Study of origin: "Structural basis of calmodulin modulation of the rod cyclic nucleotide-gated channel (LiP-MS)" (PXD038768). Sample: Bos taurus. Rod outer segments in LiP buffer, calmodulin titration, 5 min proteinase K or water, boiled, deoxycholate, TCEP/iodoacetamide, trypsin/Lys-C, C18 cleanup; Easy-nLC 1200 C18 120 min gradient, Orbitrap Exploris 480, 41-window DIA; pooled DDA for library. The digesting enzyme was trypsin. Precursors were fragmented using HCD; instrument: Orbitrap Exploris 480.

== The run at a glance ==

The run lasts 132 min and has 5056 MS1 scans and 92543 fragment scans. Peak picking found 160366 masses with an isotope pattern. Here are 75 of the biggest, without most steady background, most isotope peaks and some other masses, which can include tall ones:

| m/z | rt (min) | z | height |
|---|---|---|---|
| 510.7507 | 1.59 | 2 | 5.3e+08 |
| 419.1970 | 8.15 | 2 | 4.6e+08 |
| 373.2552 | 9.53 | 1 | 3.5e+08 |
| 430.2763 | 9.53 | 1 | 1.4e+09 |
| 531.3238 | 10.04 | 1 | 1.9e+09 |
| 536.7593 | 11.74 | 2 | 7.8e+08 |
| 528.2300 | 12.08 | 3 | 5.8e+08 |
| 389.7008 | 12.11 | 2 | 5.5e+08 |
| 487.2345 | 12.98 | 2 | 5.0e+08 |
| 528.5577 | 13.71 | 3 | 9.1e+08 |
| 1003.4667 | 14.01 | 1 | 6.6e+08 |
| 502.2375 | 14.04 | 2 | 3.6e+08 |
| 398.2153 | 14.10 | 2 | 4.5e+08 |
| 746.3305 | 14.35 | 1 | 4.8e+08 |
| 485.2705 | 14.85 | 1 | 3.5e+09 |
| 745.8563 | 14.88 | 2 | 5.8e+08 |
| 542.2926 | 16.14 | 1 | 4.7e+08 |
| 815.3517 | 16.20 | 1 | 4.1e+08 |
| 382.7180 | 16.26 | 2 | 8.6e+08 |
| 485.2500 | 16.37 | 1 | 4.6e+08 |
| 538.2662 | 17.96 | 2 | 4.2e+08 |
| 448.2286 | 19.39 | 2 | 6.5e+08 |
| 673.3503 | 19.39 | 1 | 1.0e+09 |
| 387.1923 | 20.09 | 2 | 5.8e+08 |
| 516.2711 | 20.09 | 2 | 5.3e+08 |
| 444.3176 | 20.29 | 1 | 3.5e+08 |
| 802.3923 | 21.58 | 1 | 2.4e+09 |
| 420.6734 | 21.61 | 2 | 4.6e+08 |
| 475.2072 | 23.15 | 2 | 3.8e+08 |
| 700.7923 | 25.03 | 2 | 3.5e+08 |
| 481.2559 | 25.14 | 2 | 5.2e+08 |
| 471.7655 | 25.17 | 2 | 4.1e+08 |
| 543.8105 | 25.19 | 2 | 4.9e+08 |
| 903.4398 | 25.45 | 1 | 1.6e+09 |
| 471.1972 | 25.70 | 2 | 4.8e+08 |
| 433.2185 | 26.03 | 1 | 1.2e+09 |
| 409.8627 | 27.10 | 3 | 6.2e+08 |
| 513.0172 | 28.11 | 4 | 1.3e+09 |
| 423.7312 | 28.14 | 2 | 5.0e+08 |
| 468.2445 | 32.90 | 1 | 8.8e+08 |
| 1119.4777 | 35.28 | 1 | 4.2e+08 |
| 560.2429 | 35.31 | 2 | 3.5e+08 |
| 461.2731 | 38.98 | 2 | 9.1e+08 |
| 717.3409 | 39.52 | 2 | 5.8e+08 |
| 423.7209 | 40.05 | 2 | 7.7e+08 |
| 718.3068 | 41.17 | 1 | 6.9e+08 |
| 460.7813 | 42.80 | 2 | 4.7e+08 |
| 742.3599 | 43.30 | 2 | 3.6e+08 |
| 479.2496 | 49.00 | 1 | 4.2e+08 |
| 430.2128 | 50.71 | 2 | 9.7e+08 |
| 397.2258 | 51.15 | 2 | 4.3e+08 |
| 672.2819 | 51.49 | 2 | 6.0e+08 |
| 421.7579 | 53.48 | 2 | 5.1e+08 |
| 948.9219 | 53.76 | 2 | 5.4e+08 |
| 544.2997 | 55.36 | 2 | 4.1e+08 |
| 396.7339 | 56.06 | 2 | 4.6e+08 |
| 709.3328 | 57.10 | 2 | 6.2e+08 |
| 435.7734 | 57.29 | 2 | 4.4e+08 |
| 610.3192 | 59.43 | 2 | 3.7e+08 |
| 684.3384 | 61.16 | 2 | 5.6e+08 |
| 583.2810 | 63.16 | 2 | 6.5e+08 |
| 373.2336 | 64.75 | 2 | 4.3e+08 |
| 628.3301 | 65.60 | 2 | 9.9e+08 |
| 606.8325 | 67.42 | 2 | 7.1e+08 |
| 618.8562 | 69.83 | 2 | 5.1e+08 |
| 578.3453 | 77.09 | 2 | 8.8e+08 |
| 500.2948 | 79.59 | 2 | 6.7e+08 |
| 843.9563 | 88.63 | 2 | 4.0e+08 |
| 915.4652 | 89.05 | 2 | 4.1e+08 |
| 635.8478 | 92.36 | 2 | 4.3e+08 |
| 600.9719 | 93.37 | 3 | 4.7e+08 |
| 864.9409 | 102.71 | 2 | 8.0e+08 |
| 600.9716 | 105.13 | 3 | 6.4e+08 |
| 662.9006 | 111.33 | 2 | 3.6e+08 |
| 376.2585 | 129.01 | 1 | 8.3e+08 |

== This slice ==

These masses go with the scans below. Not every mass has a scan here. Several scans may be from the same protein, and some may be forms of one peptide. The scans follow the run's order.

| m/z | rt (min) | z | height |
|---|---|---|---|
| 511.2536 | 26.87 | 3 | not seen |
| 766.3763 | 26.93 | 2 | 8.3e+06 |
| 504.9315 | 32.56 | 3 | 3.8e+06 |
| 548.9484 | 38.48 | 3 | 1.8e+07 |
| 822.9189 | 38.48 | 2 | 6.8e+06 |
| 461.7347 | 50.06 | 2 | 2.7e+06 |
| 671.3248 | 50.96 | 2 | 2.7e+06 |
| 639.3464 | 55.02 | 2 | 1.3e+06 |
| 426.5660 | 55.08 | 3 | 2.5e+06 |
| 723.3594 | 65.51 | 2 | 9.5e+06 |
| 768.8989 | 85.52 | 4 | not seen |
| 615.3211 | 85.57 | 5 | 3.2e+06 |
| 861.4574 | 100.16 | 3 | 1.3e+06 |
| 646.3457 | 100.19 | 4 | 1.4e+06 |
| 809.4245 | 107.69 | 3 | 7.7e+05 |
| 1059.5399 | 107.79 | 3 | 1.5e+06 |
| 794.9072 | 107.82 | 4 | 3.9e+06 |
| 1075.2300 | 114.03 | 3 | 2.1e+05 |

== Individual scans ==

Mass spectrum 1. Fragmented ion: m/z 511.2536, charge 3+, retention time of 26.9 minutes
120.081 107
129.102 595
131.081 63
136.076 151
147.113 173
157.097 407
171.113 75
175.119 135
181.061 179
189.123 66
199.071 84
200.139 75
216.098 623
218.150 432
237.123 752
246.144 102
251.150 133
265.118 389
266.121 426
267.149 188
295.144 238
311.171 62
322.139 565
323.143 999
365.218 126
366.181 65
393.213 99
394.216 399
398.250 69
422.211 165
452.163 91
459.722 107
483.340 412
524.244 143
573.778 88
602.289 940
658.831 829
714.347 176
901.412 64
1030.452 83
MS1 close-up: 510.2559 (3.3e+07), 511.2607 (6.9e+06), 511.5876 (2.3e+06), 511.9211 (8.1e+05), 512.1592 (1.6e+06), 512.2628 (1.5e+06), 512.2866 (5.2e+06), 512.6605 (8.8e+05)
Rank 1: SQIGVENTEENRR (99%)
Ions assigned:
120.081 107 unknown
129.102 595 unknown
131.081 63 unknown
136.076 151 unknown
147.113 173 unknown
157.097 407 unknown
171.113 75 unknown
175.119 135 y1+
181.061 179 unknown
189.123 66 unknown
199.071 84 b2-NH3+
200.139 75 unknown
216.098 623 b2+
218.150 432 unknown
237.123 752 unknown
246.144 102 unknown
251.150 133 unknown
265.118 389 unknown
266.121 426 unknown
267.149 188 unknown
295.144 238 unknown
311.171 62 b3-H2O+
322.139 565 unknown
323.143 999 unknown
365.218 126 unknown
366.181 65 unknown
393.213 99 unknown
394.216 399 unknown
398.250 69 unknown
422.211 165 unknown
452.163 91 unknown
459.722 107 y7++
483.340 412 unknown
524.244 143 y8++
573.778 88 y9++
602.289 940 y10++
658.831 829 y11++
714.347 176 y12-NH3++
901.412 64 y7-NH3+
1030.452 83 y8-NH3+

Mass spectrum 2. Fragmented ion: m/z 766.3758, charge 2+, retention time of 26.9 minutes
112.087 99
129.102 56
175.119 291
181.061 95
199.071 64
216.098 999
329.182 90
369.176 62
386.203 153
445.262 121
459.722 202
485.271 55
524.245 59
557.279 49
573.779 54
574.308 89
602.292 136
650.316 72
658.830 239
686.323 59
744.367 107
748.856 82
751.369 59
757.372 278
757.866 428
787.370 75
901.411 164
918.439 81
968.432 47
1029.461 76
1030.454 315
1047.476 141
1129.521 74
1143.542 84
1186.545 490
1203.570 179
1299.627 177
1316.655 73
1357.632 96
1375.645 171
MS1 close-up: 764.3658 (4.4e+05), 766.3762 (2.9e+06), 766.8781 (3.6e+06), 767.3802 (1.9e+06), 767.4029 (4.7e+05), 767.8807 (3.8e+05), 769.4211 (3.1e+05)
The same neutral mass as scan 1, at another charge and at about the same time. Recurring here: scan 1's b2+, y1+, y7++, y8++, y9++, y10++ and y11++.
Rank 1: SQIGVENTEENRR (99%)
Ions assigned:
112.087 99 immonium R-NH3
129.102 56 unknown
175.119 291 y1+
181.061 95 unknown
199.071 64 b2-NH3+
216.098 999 b2+
329.182 90 b3+
369.176 62 b4-NH3+
386.203 153 b4+
445.262 121 y3+
459.722 202 y7++
485.271 55 b5+
524.245 59 y8++
557.279 49 y4-NH3+
573.779 54 y9++
574.308 89 y4+
602.292 136 y10++
650.316 72 y11-NH3++
658.830 239 y11++
686.323 59 y5-NH3+
744.367 107 unknown
748.856 82 unknown
751.369 59 unknown
757.372 278 parent-H2O++
757.866 428 parent-NH3++
787.370 75 y6-NH3+
901.411 164 y7-NH3+
918.439 81 y7+
968.432 47 unknown
1029.461 76 y8-H2O+
1030.454 315 y8-NH3+
1047.476 141 y8+
1129.521 74 y9-NH3+
1143.542 84 unknown
1186.545 490 y10-NH3+
1203.570 179 y10+
1299.627 177 y11-NH3+
1316.655 73 y11+
1357.632 96 b12+
1375.645 171 unknown

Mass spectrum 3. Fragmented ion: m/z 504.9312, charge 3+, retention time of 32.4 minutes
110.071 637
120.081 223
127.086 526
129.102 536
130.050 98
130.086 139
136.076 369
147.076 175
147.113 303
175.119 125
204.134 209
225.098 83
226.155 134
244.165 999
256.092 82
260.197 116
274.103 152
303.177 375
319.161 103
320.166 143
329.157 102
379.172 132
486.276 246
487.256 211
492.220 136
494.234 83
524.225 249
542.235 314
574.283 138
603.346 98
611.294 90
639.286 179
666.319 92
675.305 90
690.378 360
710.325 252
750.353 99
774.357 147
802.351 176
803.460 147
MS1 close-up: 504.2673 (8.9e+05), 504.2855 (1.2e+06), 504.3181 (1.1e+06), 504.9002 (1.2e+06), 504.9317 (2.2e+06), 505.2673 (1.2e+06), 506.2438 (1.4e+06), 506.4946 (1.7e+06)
Rank 1: [Carbamidomethyl]-PHSYPALSAEQKK (60%) or PH[Carbamidomethyl]SYPALSAEQKK (15%) or something else (25%)
Too few site-determining ions to place the modification firmly.
Ions assigned (best match):
110.071 637 immonium H
120.081 223 unknown
127.086 526 a1+
129.102 536 y1-H2O+
130.050 98 unknown
130.086 139 y1-NH3+
136.076 369 immonium Y
147.076 175 unknown
147.113 303 y1+
175.119 125 unknown
204.134 209 unknown
225.098 83 internal HS
226.155 134 unknown
244.165 999 unknown
256.092 82 unknown
260.197 116 unknown
274.103 152 unknown
303.177 375 unknown
319.161 103 unknown
320.166 143 unknown
329.157 102 unknown
379.172 132 b3+
486.276 246 y9++
487.256 211 unknown
492.220 136 unknown
494.234 83 unknown
524.225 249 b4-H2O+
542.235 314 b4+
574.283 138 unknown
603.346 98 y5+
611.294 90 a5+
639.286 179 b5+
666.319 92 unknown
675.305 90 unknown
690.378 360 y6+
710.325 252 b6+
750.353 99 unknown
774.357 147 unknown
802.351 176 unknown
803.460 147 y7+

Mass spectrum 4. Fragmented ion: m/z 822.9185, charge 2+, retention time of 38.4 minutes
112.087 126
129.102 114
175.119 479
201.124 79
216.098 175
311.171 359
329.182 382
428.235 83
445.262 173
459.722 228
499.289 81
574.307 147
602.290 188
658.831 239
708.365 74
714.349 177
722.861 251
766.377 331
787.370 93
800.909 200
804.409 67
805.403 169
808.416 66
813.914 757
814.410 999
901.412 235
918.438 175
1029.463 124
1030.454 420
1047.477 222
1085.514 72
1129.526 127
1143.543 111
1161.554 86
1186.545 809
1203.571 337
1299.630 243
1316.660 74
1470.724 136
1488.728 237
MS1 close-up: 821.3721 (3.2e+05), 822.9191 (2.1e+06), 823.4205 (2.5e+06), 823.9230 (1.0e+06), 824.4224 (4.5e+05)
Relative to scan 1, the neutral mass is about 113.08 Da heavier. Shared peaks include scan 1's y1+, y7++, y10++ and y11++. Shifted by that mass: that scan's b2+ to 329.182 (b3+ here).
Rank 1: LSQIGVENTEENRR (99%)
Ions assigned:
112.087 126 immonium R-NH3
129.102 114 unknown
175.119 479 y1+
201.124 79 b2+
216.098 175 internal SQ
311.171 359 b3-H2O+
329.182 382 b3+
428.235 83 y3-NH3+
445.262 173 y3+
459.722 228 y7++
499.289 81 b5+
574.307 147 y4+
602.290 188 y10++
658.831 239 y11++
708.365 74 unknown
714.349 177 y12-NH3++
722.861 251 y12++
766.377 331 y13++
787.370 93 y6-NH3+
800.909 200 unknown
804.409 67 unknown
805.403 169 unknown
808.416 66 unknown
813.914 757 parent-H2O++
814.410 999 parent-NH3++
901.412 235 y7-NH3+
918.438 175 y7+
1029.463 124 y8-H2O+
1030.454 420 y8-NH3+
1047.477 222 y8+
1085.514 72 unknown
1129.526 127 y9-NH3+
1143.543 111 unknown
1161.554 86 unknown
1186.545 809 y10-NH3+
1203.571 337 y10+
1299.630 243 y11-NH3+
1316.660 74 y11+
1470.724 136 b13+
1488.728 237 unknown

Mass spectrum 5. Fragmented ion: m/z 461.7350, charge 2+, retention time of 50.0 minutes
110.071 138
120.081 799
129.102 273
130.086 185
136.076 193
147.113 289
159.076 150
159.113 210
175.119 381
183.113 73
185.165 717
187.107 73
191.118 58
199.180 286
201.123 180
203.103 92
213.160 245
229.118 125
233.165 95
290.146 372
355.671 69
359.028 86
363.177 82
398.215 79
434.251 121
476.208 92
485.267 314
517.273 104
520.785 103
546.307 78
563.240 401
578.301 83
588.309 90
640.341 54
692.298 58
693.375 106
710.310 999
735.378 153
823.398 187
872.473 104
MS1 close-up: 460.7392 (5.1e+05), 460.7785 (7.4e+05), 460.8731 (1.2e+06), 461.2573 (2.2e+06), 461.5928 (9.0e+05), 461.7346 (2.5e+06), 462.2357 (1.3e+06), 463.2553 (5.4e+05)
Rank 1: VLFSADDR (99%)
Ions assigned:
110.071 138 unknown
120.081 799 immonium F
129.102 273 unknown
130.086 185 unknown
136.076 193 unknown
147.113 289 unknown
159.076 150 internal SA
159.113 210 unknown
175.119 381 y1+
183.113 73 unknown
185.165 717 a2+
187.107 73 unknown
191.118 58 unknown
199.180 286 unknown
201.123 180 unknown
203.103 92 unknown
213.160 245 b2+
229.118 125 unknown
233.165 95 unknown
290.146 372 y2+
355.671 69 unknown
359.028 86 unknown
363.177 82 unknown
398.215 79 unknown
434.251 121 unknown
476.208 92 y4+
485.267 314 unknown
517.273 104 unknown
520.785 103 unknown
546.307 78 unknown
563.240 401 y5+
578.301 83 unknown
588.309 90 unknown
640.341 54 unknown
692.298 58 y6-H2O+
693.375 106 unknown
710.310 999 y6+
735.378 153 unknown
823.398 187 y7+
872.473 104 unknown

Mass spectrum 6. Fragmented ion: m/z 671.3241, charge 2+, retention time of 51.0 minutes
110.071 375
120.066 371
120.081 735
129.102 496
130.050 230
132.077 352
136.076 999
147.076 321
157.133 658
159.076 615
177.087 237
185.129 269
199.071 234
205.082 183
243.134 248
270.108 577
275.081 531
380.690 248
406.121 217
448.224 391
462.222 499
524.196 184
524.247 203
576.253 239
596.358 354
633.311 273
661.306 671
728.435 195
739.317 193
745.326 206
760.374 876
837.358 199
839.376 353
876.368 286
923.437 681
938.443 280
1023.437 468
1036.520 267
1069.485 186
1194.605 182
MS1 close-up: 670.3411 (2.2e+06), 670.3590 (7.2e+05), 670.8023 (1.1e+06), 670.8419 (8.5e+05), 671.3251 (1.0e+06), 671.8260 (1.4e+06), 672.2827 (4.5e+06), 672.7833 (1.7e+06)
Rank 1: ALSDHHVYLEGT (99%)
Ions assigned:
110.071 375 immonium H
120.066 371 y1+
120.081 735 unknown
129.102 496 unknown
130.050 230 unknown
132.077 352 unknown
136.076 999 immonium Y
147.076 321 unknown
157.133 658 a2+
159.076 615 y2-H2O+
177.087 237 y2+
185.129 269 b2+
199.071 234 unknown
205.082 183 unknown
243.134 248 internal LE
270.108 577 unknown
275.081 531 unknown
380.690 248 b7++
406.121 217 unknown
448.224 391 unknown
462.222 499 b8++
524.196 184 unknown
524.247 203 b5+
576.253 239 unknown
596.358 354 unknown
633.311 273 a6+
661.306 671 b6+
728.435 195 unknown
739.317 193 unknown
745.326 206 unknown
760.374 876 b7+
837.358 199 unknown
839.376 353 unknown
876.368 286 unknown
923.437 681 b8+
938.443 280 unknown
1023.437 468 unknown
1036.520 267 b9+
1069.485 186 unknown
1194.605 182 unknown

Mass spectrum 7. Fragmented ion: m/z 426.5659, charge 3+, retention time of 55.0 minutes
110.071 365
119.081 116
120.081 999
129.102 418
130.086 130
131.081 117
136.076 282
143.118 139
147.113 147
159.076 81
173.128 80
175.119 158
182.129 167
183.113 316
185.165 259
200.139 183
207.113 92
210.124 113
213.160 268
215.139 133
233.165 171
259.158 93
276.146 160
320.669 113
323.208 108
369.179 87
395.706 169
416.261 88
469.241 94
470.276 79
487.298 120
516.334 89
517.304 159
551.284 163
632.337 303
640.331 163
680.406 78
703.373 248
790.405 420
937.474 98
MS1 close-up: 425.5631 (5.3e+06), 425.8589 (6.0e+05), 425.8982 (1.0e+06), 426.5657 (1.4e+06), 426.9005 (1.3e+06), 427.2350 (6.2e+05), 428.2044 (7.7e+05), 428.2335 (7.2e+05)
Rank 1: QVLFSADDRVK (99%)
Ions assigned:
110.071 365 unknown
119.081 116 unknown
120.081 999 immonium F
129.102 418 y1-H2O+
130.086 130 y1-NH3+
131.081 117 internal SA-CO
136.076 282 unknown
143.118 139 unknown
147.113 147 y1+
159.076 81 internal SA
173.128 80 unknown
175.119 158 unknown
182.129 167 unknown
183.113 316 unknown
185.165 259 internal VL-CO
200.139 183 a2+
207.113 92 unknown
210.124 113 b2-H2O+
213.160 268 internal VL
215.139 133 unknown
233.165 171 unknown
259.158 93 y4++
276.146 160 unknown
320.669 113 unknown
323.208 108 b3-H2O+
369.179 87 unknown
395.706 169 y7++
416.261 88 unknown
469.241 94 y8++
470.276 79 b4-H2O+
487.298 120 unknown
516.334 89 unknown
517.304 159 y4+
551.284 163 unknown
632.337 303 y5+
640.331 163 unknown
680.406 78 unknown
703.373 248 y6+
790.405 420 y7+
937.474 98 y8+

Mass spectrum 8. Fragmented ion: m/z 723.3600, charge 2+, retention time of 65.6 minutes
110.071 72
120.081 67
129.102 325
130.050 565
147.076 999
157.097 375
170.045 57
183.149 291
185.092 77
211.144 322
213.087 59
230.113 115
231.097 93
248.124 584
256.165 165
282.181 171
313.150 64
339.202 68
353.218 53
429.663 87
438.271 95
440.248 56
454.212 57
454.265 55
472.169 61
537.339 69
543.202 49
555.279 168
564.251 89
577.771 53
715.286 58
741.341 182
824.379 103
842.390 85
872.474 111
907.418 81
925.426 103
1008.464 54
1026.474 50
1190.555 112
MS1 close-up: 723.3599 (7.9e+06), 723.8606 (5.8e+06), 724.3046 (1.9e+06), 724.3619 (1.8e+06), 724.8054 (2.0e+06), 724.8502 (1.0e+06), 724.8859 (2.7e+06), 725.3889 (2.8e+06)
Rank 1: GVVPLAGTDGETTTQ (90%)
Ions assigned:
110.071 72 unknown
120.081 67 unknown
129.102 325 a2+
130.050 565 y1-NH3+
147.076 999 y1+
157.097 375 b2+
170.045 57 unknown
183.149 291 internal PL-CO
185.092 77 unknown
211.144 322 internal PL
213.087 59 unknown
230.113 115 y2-H2O+
231.097 93 y2-NH3+
248.124 584 y2+
256.165 165 b3+
282.181 171 internal PLA
313.150 64 unknown
339.202 68 internal PLAG
353.218 53 b4+
429.663 87 unknown
438.271 95 unknown
440.248 56 internal PLAGT
454.212 57 unknown
454.265 55 unknown
472.169 61 unknown
537.339 69 b6+
543.202 49 unknown
555.279 168 internal PLAGTD
564.251 89 unknown
577.771 53 unknown
715.286 58 unknown
741.341 182 unknown
824.379 103 unknown
842.390 85 unknown
872.474 111 unknown
907.418 81 unknown
925.426 103 unknown
1008.464 54 unknown
1026.474 50 unknown
1190.555 112 y12+

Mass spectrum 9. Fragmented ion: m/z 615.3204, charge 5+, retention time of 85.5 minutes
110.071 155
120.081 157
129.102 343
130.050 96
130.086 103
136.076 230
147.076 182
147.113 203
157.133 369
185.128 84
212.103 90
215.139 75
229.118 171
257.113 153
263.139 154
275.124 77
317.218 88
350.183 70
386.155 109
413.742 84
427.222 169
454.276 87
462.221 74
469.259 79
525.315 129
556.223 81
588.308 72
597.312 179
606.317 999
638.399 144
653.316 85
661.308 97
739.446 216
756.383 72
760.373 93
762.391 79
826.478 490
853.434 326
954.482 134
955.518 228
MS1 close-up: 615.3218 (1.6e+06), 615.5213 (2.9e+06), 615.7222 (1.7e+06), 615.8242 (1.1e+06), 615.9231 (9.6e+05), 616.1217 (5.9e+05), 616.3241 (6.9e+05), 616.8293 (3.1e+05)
Compared with scan 6, the neutral mass is about 1730.93 Da heavier. The peaks in common include that scan's b2+, b6+, b7+ and b8++.
Rank 1: ALSDHHVYLEGTLLKPNMVTPGHAC[Carbamidomethyl]AIK (90%)
Ions assigned:
110.071 155 immonium H
120.081 157 unknown
129.102 343 y1-H2O+
130.050 96 unknown
130.086 103 y1-NH3+
136.076 230 immonium Y
147.076 182 unknown
147.113 203 y1+
157.133 369 a2+
185.128 84 b2+
212.103 90 unknown
215.139 75 unknown
229.118 171 unknown
257.113 153 unknown
263.139 154 unknown
275.124 77 unknown
317.218 88 unknown
350.183 70 y6++
386.155 109 unknown
413.742 84 unknown
427.222 169 y8++
454.276 87 unknown
462.221 74 b8++
469.259 79 unknown
525.315 129 unknown
556.223 81 unknown
588.308 72 unknown
597.312 179 unknown
606.317 999 unknown
638.399 144 unknown
653.316 85 b12-H2O++
661.308 97 b6+
739.446 216 unknown
756.383 72 y7+
760.373 93 b7+
762.391 79 y14++
826.478 490 unknown
853.434 326 y8+
954.482 134 y9+
955.518 228 unknown

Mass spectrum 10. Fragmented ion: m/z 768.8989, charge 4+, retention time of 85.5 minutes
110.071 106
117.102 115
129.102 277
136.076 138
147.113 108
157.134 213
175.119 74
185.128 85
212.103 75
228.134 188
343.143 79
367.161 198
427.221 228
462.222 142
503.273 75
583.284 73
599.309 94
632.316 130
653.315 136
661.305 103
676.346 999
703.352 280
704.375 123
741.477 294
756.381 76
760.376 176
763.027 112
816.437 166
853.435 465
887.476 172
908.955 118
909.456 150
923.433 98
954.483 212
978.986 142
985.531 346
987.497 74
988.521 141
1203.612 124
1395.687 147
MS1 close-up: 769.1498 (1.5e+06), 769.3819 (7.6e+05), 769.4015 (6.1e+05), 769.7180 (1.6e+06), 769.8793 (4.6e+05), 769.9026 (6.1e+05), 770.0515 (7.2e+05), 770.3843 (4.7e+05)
The same neutral mass as scan 9, at another charge and at about the same time. Recurring here: scan 9's b6+, b7+, b8++, y1+, y7+, y8+, y8++ and y9+.
Rank 1: ALSDHHVYLEGTLLKPNMVTPGHAC[Carbamidomethyl]AIK (90%)
Ions assigned:
110.071 106 immonium H
117.102 115 unknown
129.102 277 y1-H2O+
136.076 138 immonium Y
147.113 108 y1+
157.134 213 a2+
175.119 74 unknown
185.128 85 b2+
212.103 75 unknown
228.134 188 unknown
343.143 79 internal PNM
367.161 198 unknown
427.221 228 y8++
462.222 142 b8++
503.273 75 unknown
583.284 73 b10++
599.309 94 unknown
632.316 130 unknown
653.315 136 b12-H2O++
661.305 103 b6+
676.346 999 unknown
703.352 280 unknown
704.375 123 unknown
741.477 294 unknown
756.381 76 y7+
760.376 176 b7+
763.027 112 unknown
816.437 166 unknown
853.435 465 y8+
887.476 172 unknown
908.955 118 unknown
909.456 150 unknown
923.433 98 b8+
954.483 212 y9+
978.986 142 unknown
985.531 346 unknown
987.497 74 unknown
988.521 141 unknown
1203.612 124 unknown
1395.687 147 y13+

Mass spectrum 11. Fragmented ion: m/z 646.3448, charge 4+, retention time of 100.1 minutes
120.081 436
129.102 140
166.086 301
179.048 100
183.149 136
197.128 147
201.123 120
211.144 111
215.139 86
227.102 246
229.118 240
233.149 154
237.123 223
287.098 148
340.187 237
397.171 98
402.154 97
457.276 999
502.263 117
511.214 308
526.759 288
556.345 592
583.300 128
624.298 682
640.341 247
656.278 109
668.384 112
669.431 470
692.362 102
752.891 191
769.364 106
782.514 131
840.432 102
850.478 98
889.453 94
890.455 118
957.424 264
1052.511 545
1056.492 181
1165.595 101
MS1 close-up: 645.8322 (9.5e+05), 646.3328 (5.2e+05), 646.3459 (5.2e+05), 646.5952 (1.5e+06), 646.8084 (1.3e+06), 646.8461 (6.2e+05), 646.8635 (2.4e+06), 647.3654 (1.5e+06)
Rank 1: QQNGIVPIVEPEILPDGDHDLKR (90%)
Ions assigned:
120.081 436 unknown
129.102 140 unknown
166.086 301 unknown
179.048 100 unknown
183.149 136 unknown
197.128 147 unknown
201.123 120 unknown
211.144 111 unknown
215.139 86 unknown
227.102 246 unknown
229.118 240 unknown
233.149 154 unknown
237.123 223 unknown
287.098 148 unknown
340.187 237 internal PEI
397.171 98 unknown
402.154 97 unknown
457.276 999 unknown
502.263 117 y13+++
511.214 308 unknown
526.759 288 y9++
556.345 592 unknown
583.300 128 y10++
624.298 682 unknown
640.341 247 b6+
656.278 109 unknown
668.384 112 y5+
669.431 470 unknown
692.362 102 unknown
752.891 191 y13++
769.364 106 unknown
782.514 131 unknown
840.432 102 y7+
850.478 98 b8+
889.453 94 unknown
890.455 118 unknown
957.424 264 unknown
1052.511 545 y9+
1056.492 181 unknown
1165.595 101 y10+

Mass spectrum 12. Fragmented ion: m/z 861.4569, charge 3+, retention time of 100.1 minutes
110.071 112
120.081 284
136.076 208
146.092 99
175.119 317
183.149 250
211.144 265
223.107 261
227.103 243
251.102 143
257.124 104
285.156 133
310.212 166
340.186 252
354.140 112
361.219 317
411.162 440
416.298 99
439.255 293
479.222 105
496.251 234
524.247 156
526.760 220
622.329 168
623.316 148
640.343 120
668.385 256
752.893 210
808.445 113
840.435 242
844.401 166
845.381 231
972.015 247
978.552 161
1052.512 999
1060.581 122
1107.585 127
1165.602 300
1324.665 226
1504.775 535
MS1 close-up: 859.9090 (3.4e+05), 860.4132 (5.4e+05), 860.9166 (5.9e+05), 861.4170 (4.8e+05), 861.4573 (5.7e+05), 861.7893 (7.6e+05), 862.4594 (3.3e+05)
Same neutral mass as scan 11, in a different charge state and at about the same time. Recurring here: that scan's b6+, y5+, y7+, y9+, y9++, y10+ and y13++.
Rank 1: QQNGIVPIVEPEILPDGDHDLKR (90%)
Ions assigned:
110.071 112 immonium H
120.081 284 unknown
136.076 208 unknown
146.092 99 unknown
175.119 317 y1+
183.149 250 internal PI-CO
211.144 265 internal PI
223.107 261 unknown
227.103 243 internal EP
251.102 143 unknown
257.124 104 b2+
285.156 133 internal NGI
310.212 166 internal IVP
340.186 252 internal PEI
354.140 112 b3-NH3+
361.219 317 unknown
411.162 440 b4-NH3+
416.298 99 y3+
439.255 293 internal PIVE
479.222 105 unknown
496.251 234 unknown
524.247 156 b5-NH3+
526.760 220 y9++
622.329 168 b6-H2O+
623.316 148 b6-NH3+
640.343 120 b6+
668.385 256 y5+
752.893 210 y13++
808.445 113 unknown
840.435 242 y7+
844.401 166 unknown
845.381 231 unknown
972.015 247 y17++
978.552 161 unknown
1052.512 999 y9+
1060.581 122 b10-H2O+
1107.585 127 unknown
1165.602 300 y10+
1324.665 226 unknown
1504.775 535 y13+

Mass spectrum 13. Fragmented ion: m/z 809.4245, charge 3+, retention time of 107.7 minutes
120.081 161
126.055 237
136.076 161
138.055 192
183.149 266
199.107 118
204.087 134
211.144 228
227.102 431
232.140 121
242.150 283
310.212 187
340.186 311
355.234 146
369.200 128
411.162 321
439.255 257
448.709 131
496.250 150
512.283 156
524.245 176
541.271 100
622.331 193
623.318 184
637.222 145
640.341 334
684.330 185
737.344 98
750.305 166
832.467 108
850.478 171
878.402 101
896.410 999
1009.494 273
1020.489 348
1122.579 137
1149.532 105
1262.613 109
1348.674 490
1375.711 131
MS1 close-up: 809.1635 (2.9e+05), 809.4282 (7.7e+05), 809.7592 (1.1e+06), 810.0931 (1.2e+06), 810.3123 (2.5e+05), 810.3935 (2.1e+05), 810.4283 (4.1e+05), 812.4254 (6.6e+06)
Compared with scan 12, the neutral mass is about 156.10 Da lighter. The peaks in common include that scan's b6+. Shifted by that mass, divided by the ion's charge: that scan's y5+ to 512.283 (y4+ here), y7+ to 684.330 (y6+ here), y9+ to 896.410 (y8+ here), y9++ to 448.709 (y8++ here), y10+ to 1009.494 (y9+ here).
Rank 1: QQNGIVPIVEPEILPDGDHDLK (90%)
Ions assigned:
120.081 161 unknown
126.055 237 unknown
136.076 161 unknown
138.055 192 unknown
183.149 266 internal PI-CO
199.107 118 internal EP-CO
204.087 134 unknown
211.144 228 internal PI
227.102 431 internal EP
232.140 121 unknown
242.150 283 unknown
310.212 187 internal IVP
340.186 311 internal PEI
355.234 146 unknown
369.200 128 unknown
411.162 321 b4-NH3+
439.255 257 internal PIVE
448.709 131 y8++
496.250 150 y9-H2O++
512.283 156 y4+
524.245 176 b5-NH3+
541.271 100 b5+
622.331 193 b6-H2O+
623.318 184 b6-NH3+
637.222 145 internal PDGDHD
640.341 334 b6+
684.330 185 y6+
737.344 98 unknown
750.305 166 unknown
832.467 108 b8-H2O+
850.478 171 b8+
878.402 101 y8-H2O+
896.410 999 y8+
1009.494 273 y9+
1020.489 348 unknown
1122.579 137 y10+
1149.532 105 unknown
1262.613 109 unknown
1348.674 490 y12+
1375.711 131 unknown

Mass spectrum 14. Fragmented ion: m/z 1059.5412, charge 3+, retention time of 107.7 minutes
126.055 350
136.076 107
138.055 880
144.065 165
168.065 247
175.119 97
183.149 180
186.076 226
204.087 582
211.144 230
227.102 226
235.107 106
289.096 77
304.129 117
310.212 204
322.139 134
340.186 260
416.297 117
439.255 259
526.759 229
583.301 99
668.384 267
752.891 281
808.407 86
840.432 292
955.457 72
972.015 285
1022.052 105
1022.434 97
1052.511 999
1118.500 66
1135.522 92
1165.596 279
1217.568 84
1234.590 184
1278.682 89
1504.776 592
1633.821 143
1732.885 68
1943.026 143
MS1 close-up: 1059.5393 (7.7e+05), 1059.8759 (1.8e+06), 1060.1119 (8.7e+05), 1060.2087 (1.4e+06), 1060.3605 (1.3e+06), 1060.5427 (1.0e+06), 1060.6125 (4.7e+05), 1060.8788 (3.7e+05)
Against scan 11, this peptide measures about 594.25 Da heavier. The peaks in common include scan 11's y5+, y7+, y9+, y9++, y10+, y10++ and y13++. Moved by the same mass: that scan's b6+ to 1234.590 (b11+ here).
Rank 1: YASIC[Carbamidomethyl]QQNGIVPIVEPEILPDGDHDLKR (99%)
Ions assigned:
126.055 350 unknown
136.076 107 immonium Y
138.055 880 unknown
144.065 165 unknown
168.065 247 unknown
175.119 97 y1+
183.149 180 internal PI-CO
186.076 226 unknown
204.087 582 unknown
211.144 230 internal PI
227.102 226 internal EP
235.107 106 b2+
289.096 77 internal C[Carbamidomethyl]Q
304.129 117 b3-H2O+
310.212 204 internal IVP
322.139 134 b3+
340.186 260 internal PEI
416.297 117 y3+
439.255 259 internal PIVE
526.759 229 y9++
583.301 99 y10++
668.384 267 y5+
752.891 281 y13++
808.407 86 y14-H2O++
840.432 292 y7+
955.457 72 y8+
972.015 285 y17++
1022.052 105 unknown
1022.434 97 b9+
1052.511 999 y9+
1118.500 66 b10-NH3+
1135.522 92 b10+
1165.596 279 y10+
1217.568 84 b11-NH3+
1234.590 184 b11+
1278.682 89 y11+
1504.776 592 y13+
1633.821 143 y14+
1732.885 68 y15+
1943.026 143 y17+

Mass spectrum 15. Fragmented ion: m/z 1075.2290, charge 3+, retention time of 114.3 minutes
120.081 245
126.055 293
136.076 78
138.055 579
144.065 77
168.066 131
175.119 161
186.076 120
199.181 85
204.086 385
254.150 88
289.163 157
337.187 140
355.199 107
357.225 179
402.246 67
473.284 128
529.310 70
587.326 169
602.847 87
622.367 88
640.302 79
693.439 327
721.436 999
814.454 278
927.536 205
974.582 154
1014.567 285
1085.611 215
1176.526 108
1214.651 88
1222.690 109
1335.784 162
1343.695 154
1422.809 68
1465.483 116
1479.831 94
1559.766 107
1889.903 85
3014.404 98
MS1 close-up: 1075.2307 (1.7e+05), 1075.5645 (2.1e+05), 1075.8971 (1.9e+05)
Rank 1: RTVPPAVPGVTFLSGGQSEEEASLNLNAINR (99%)
Ions assigned:
120.081 245 immonium F
126.055 293 unknown
136.076 78 unknown
138.055 579 unknown
144.065 77 unknown
168.066 131 unknown
175.119 161 y1+
186.076 120 unknown
199.181 85 unknown
204.086 385 unknown
254.150 88 internal VPG
289.163 157 y2+
337.187 140 unknown
355.199 107 internal PGVT
357.225 179 b3+
402.246 67 y3+
473.284 128 y4+
529.310 70 b11-H2O++
587.326 169 y5+
602.847 87 b12-H2O++
622.367 88 b6+
640.302 79 unknown
693.439 327 a7+
721.436 999 b7+
814.454 278 y7+
927.536 205 y8+
974.582 154 b10+
1014.567 285 y9+
1085.611 215 y10+
1176.526 108 unknown
1214.651 88 y11+
1222.690 109 b12+
1335.784 162 b13+
1343.695 154 y12+
1422.809 68 b14+
1465.483 116 unknown
1479.831 94 b15+
1559.766 107 y14+
1889.903 85 unknown
3014.404 98 unknown

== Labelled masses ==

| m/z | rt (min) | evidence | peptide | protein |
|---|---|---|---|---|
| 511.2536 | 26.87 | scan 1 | SQIGVENTEENRR | ALDOC |
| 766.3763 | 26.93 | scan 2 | SQIGVENTEENRR | ALDOC |
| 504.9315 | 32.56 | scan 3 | [Carbamidomethyl]-PHSYPALSAEQKK (uncertain) | ALDOC, if the peptide is right |
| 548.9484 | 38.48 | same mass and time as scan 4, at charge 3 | LSQIGVENTEENRR | ALDOC |
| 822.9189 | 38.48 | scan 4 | LSQIGVENTEENRR | ALDOC |
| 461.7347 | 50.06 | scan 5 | VLFSADDR | ALDOC |
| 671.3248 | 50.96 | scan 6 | ALSDHHVYLEGT | ALDOC |
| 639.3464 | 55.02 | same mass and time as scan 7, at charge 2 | QVLFSADDRVK | ALDOC |
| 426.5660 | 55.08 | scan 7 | QVLFSADDRVK | ALDOC |
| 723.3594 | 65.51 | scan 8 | GVVPLAGTDGETTTQ | ALDOC |
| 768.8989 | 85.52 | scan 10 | ALSDHHVYLEGTLLKPNMVTPGHAC[Carbamidomethyl]AIK | ALDOC |
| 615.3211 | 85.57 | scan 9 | ALSDHHVYLEGTLLKPNMVTPGHAC[Carbamidomethyl]AIK | ALDOC |
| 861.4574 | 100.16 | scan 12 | QQNGIVPIVEPEILPDGDHDLKR | ALDOC |
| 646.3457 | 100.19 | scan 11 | QQNGIVPIVEPEILPDGDHDLKR | ALDOC |
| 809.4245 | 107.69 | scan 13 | QQNGIVPIVEPEILPDGDHDLK | ALDOC |
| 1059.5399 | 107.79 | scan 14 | YASIC[Carbamidomethyl]QQNGIVPIVEPEILPDGDHDLKR | ALDOC |
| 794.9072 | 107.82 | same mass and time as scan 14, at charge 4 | YASIC[Carbamidomethyl]QQNGIVPIVEPEILPDGDHDLKR | ALDOC |
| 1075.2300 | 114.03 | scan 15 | RTVPPAVPGVTFLSGGQSEEEASLNLNAINR | ALDOC |

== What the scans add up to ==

- Scans 1, 2, 4, 5, 6, 7, 8, 9, 10, 11, 12, 13, 14 and 15: 11 peptides of Fructose-bisphosphate aldolase (ALDOC, A0A3S5ZPB0). These scans cover residues 190-203, 207-217, 258-272, 320-347, 362-389 and 405-435 of its 510 residues. Scan 3 may belong here too.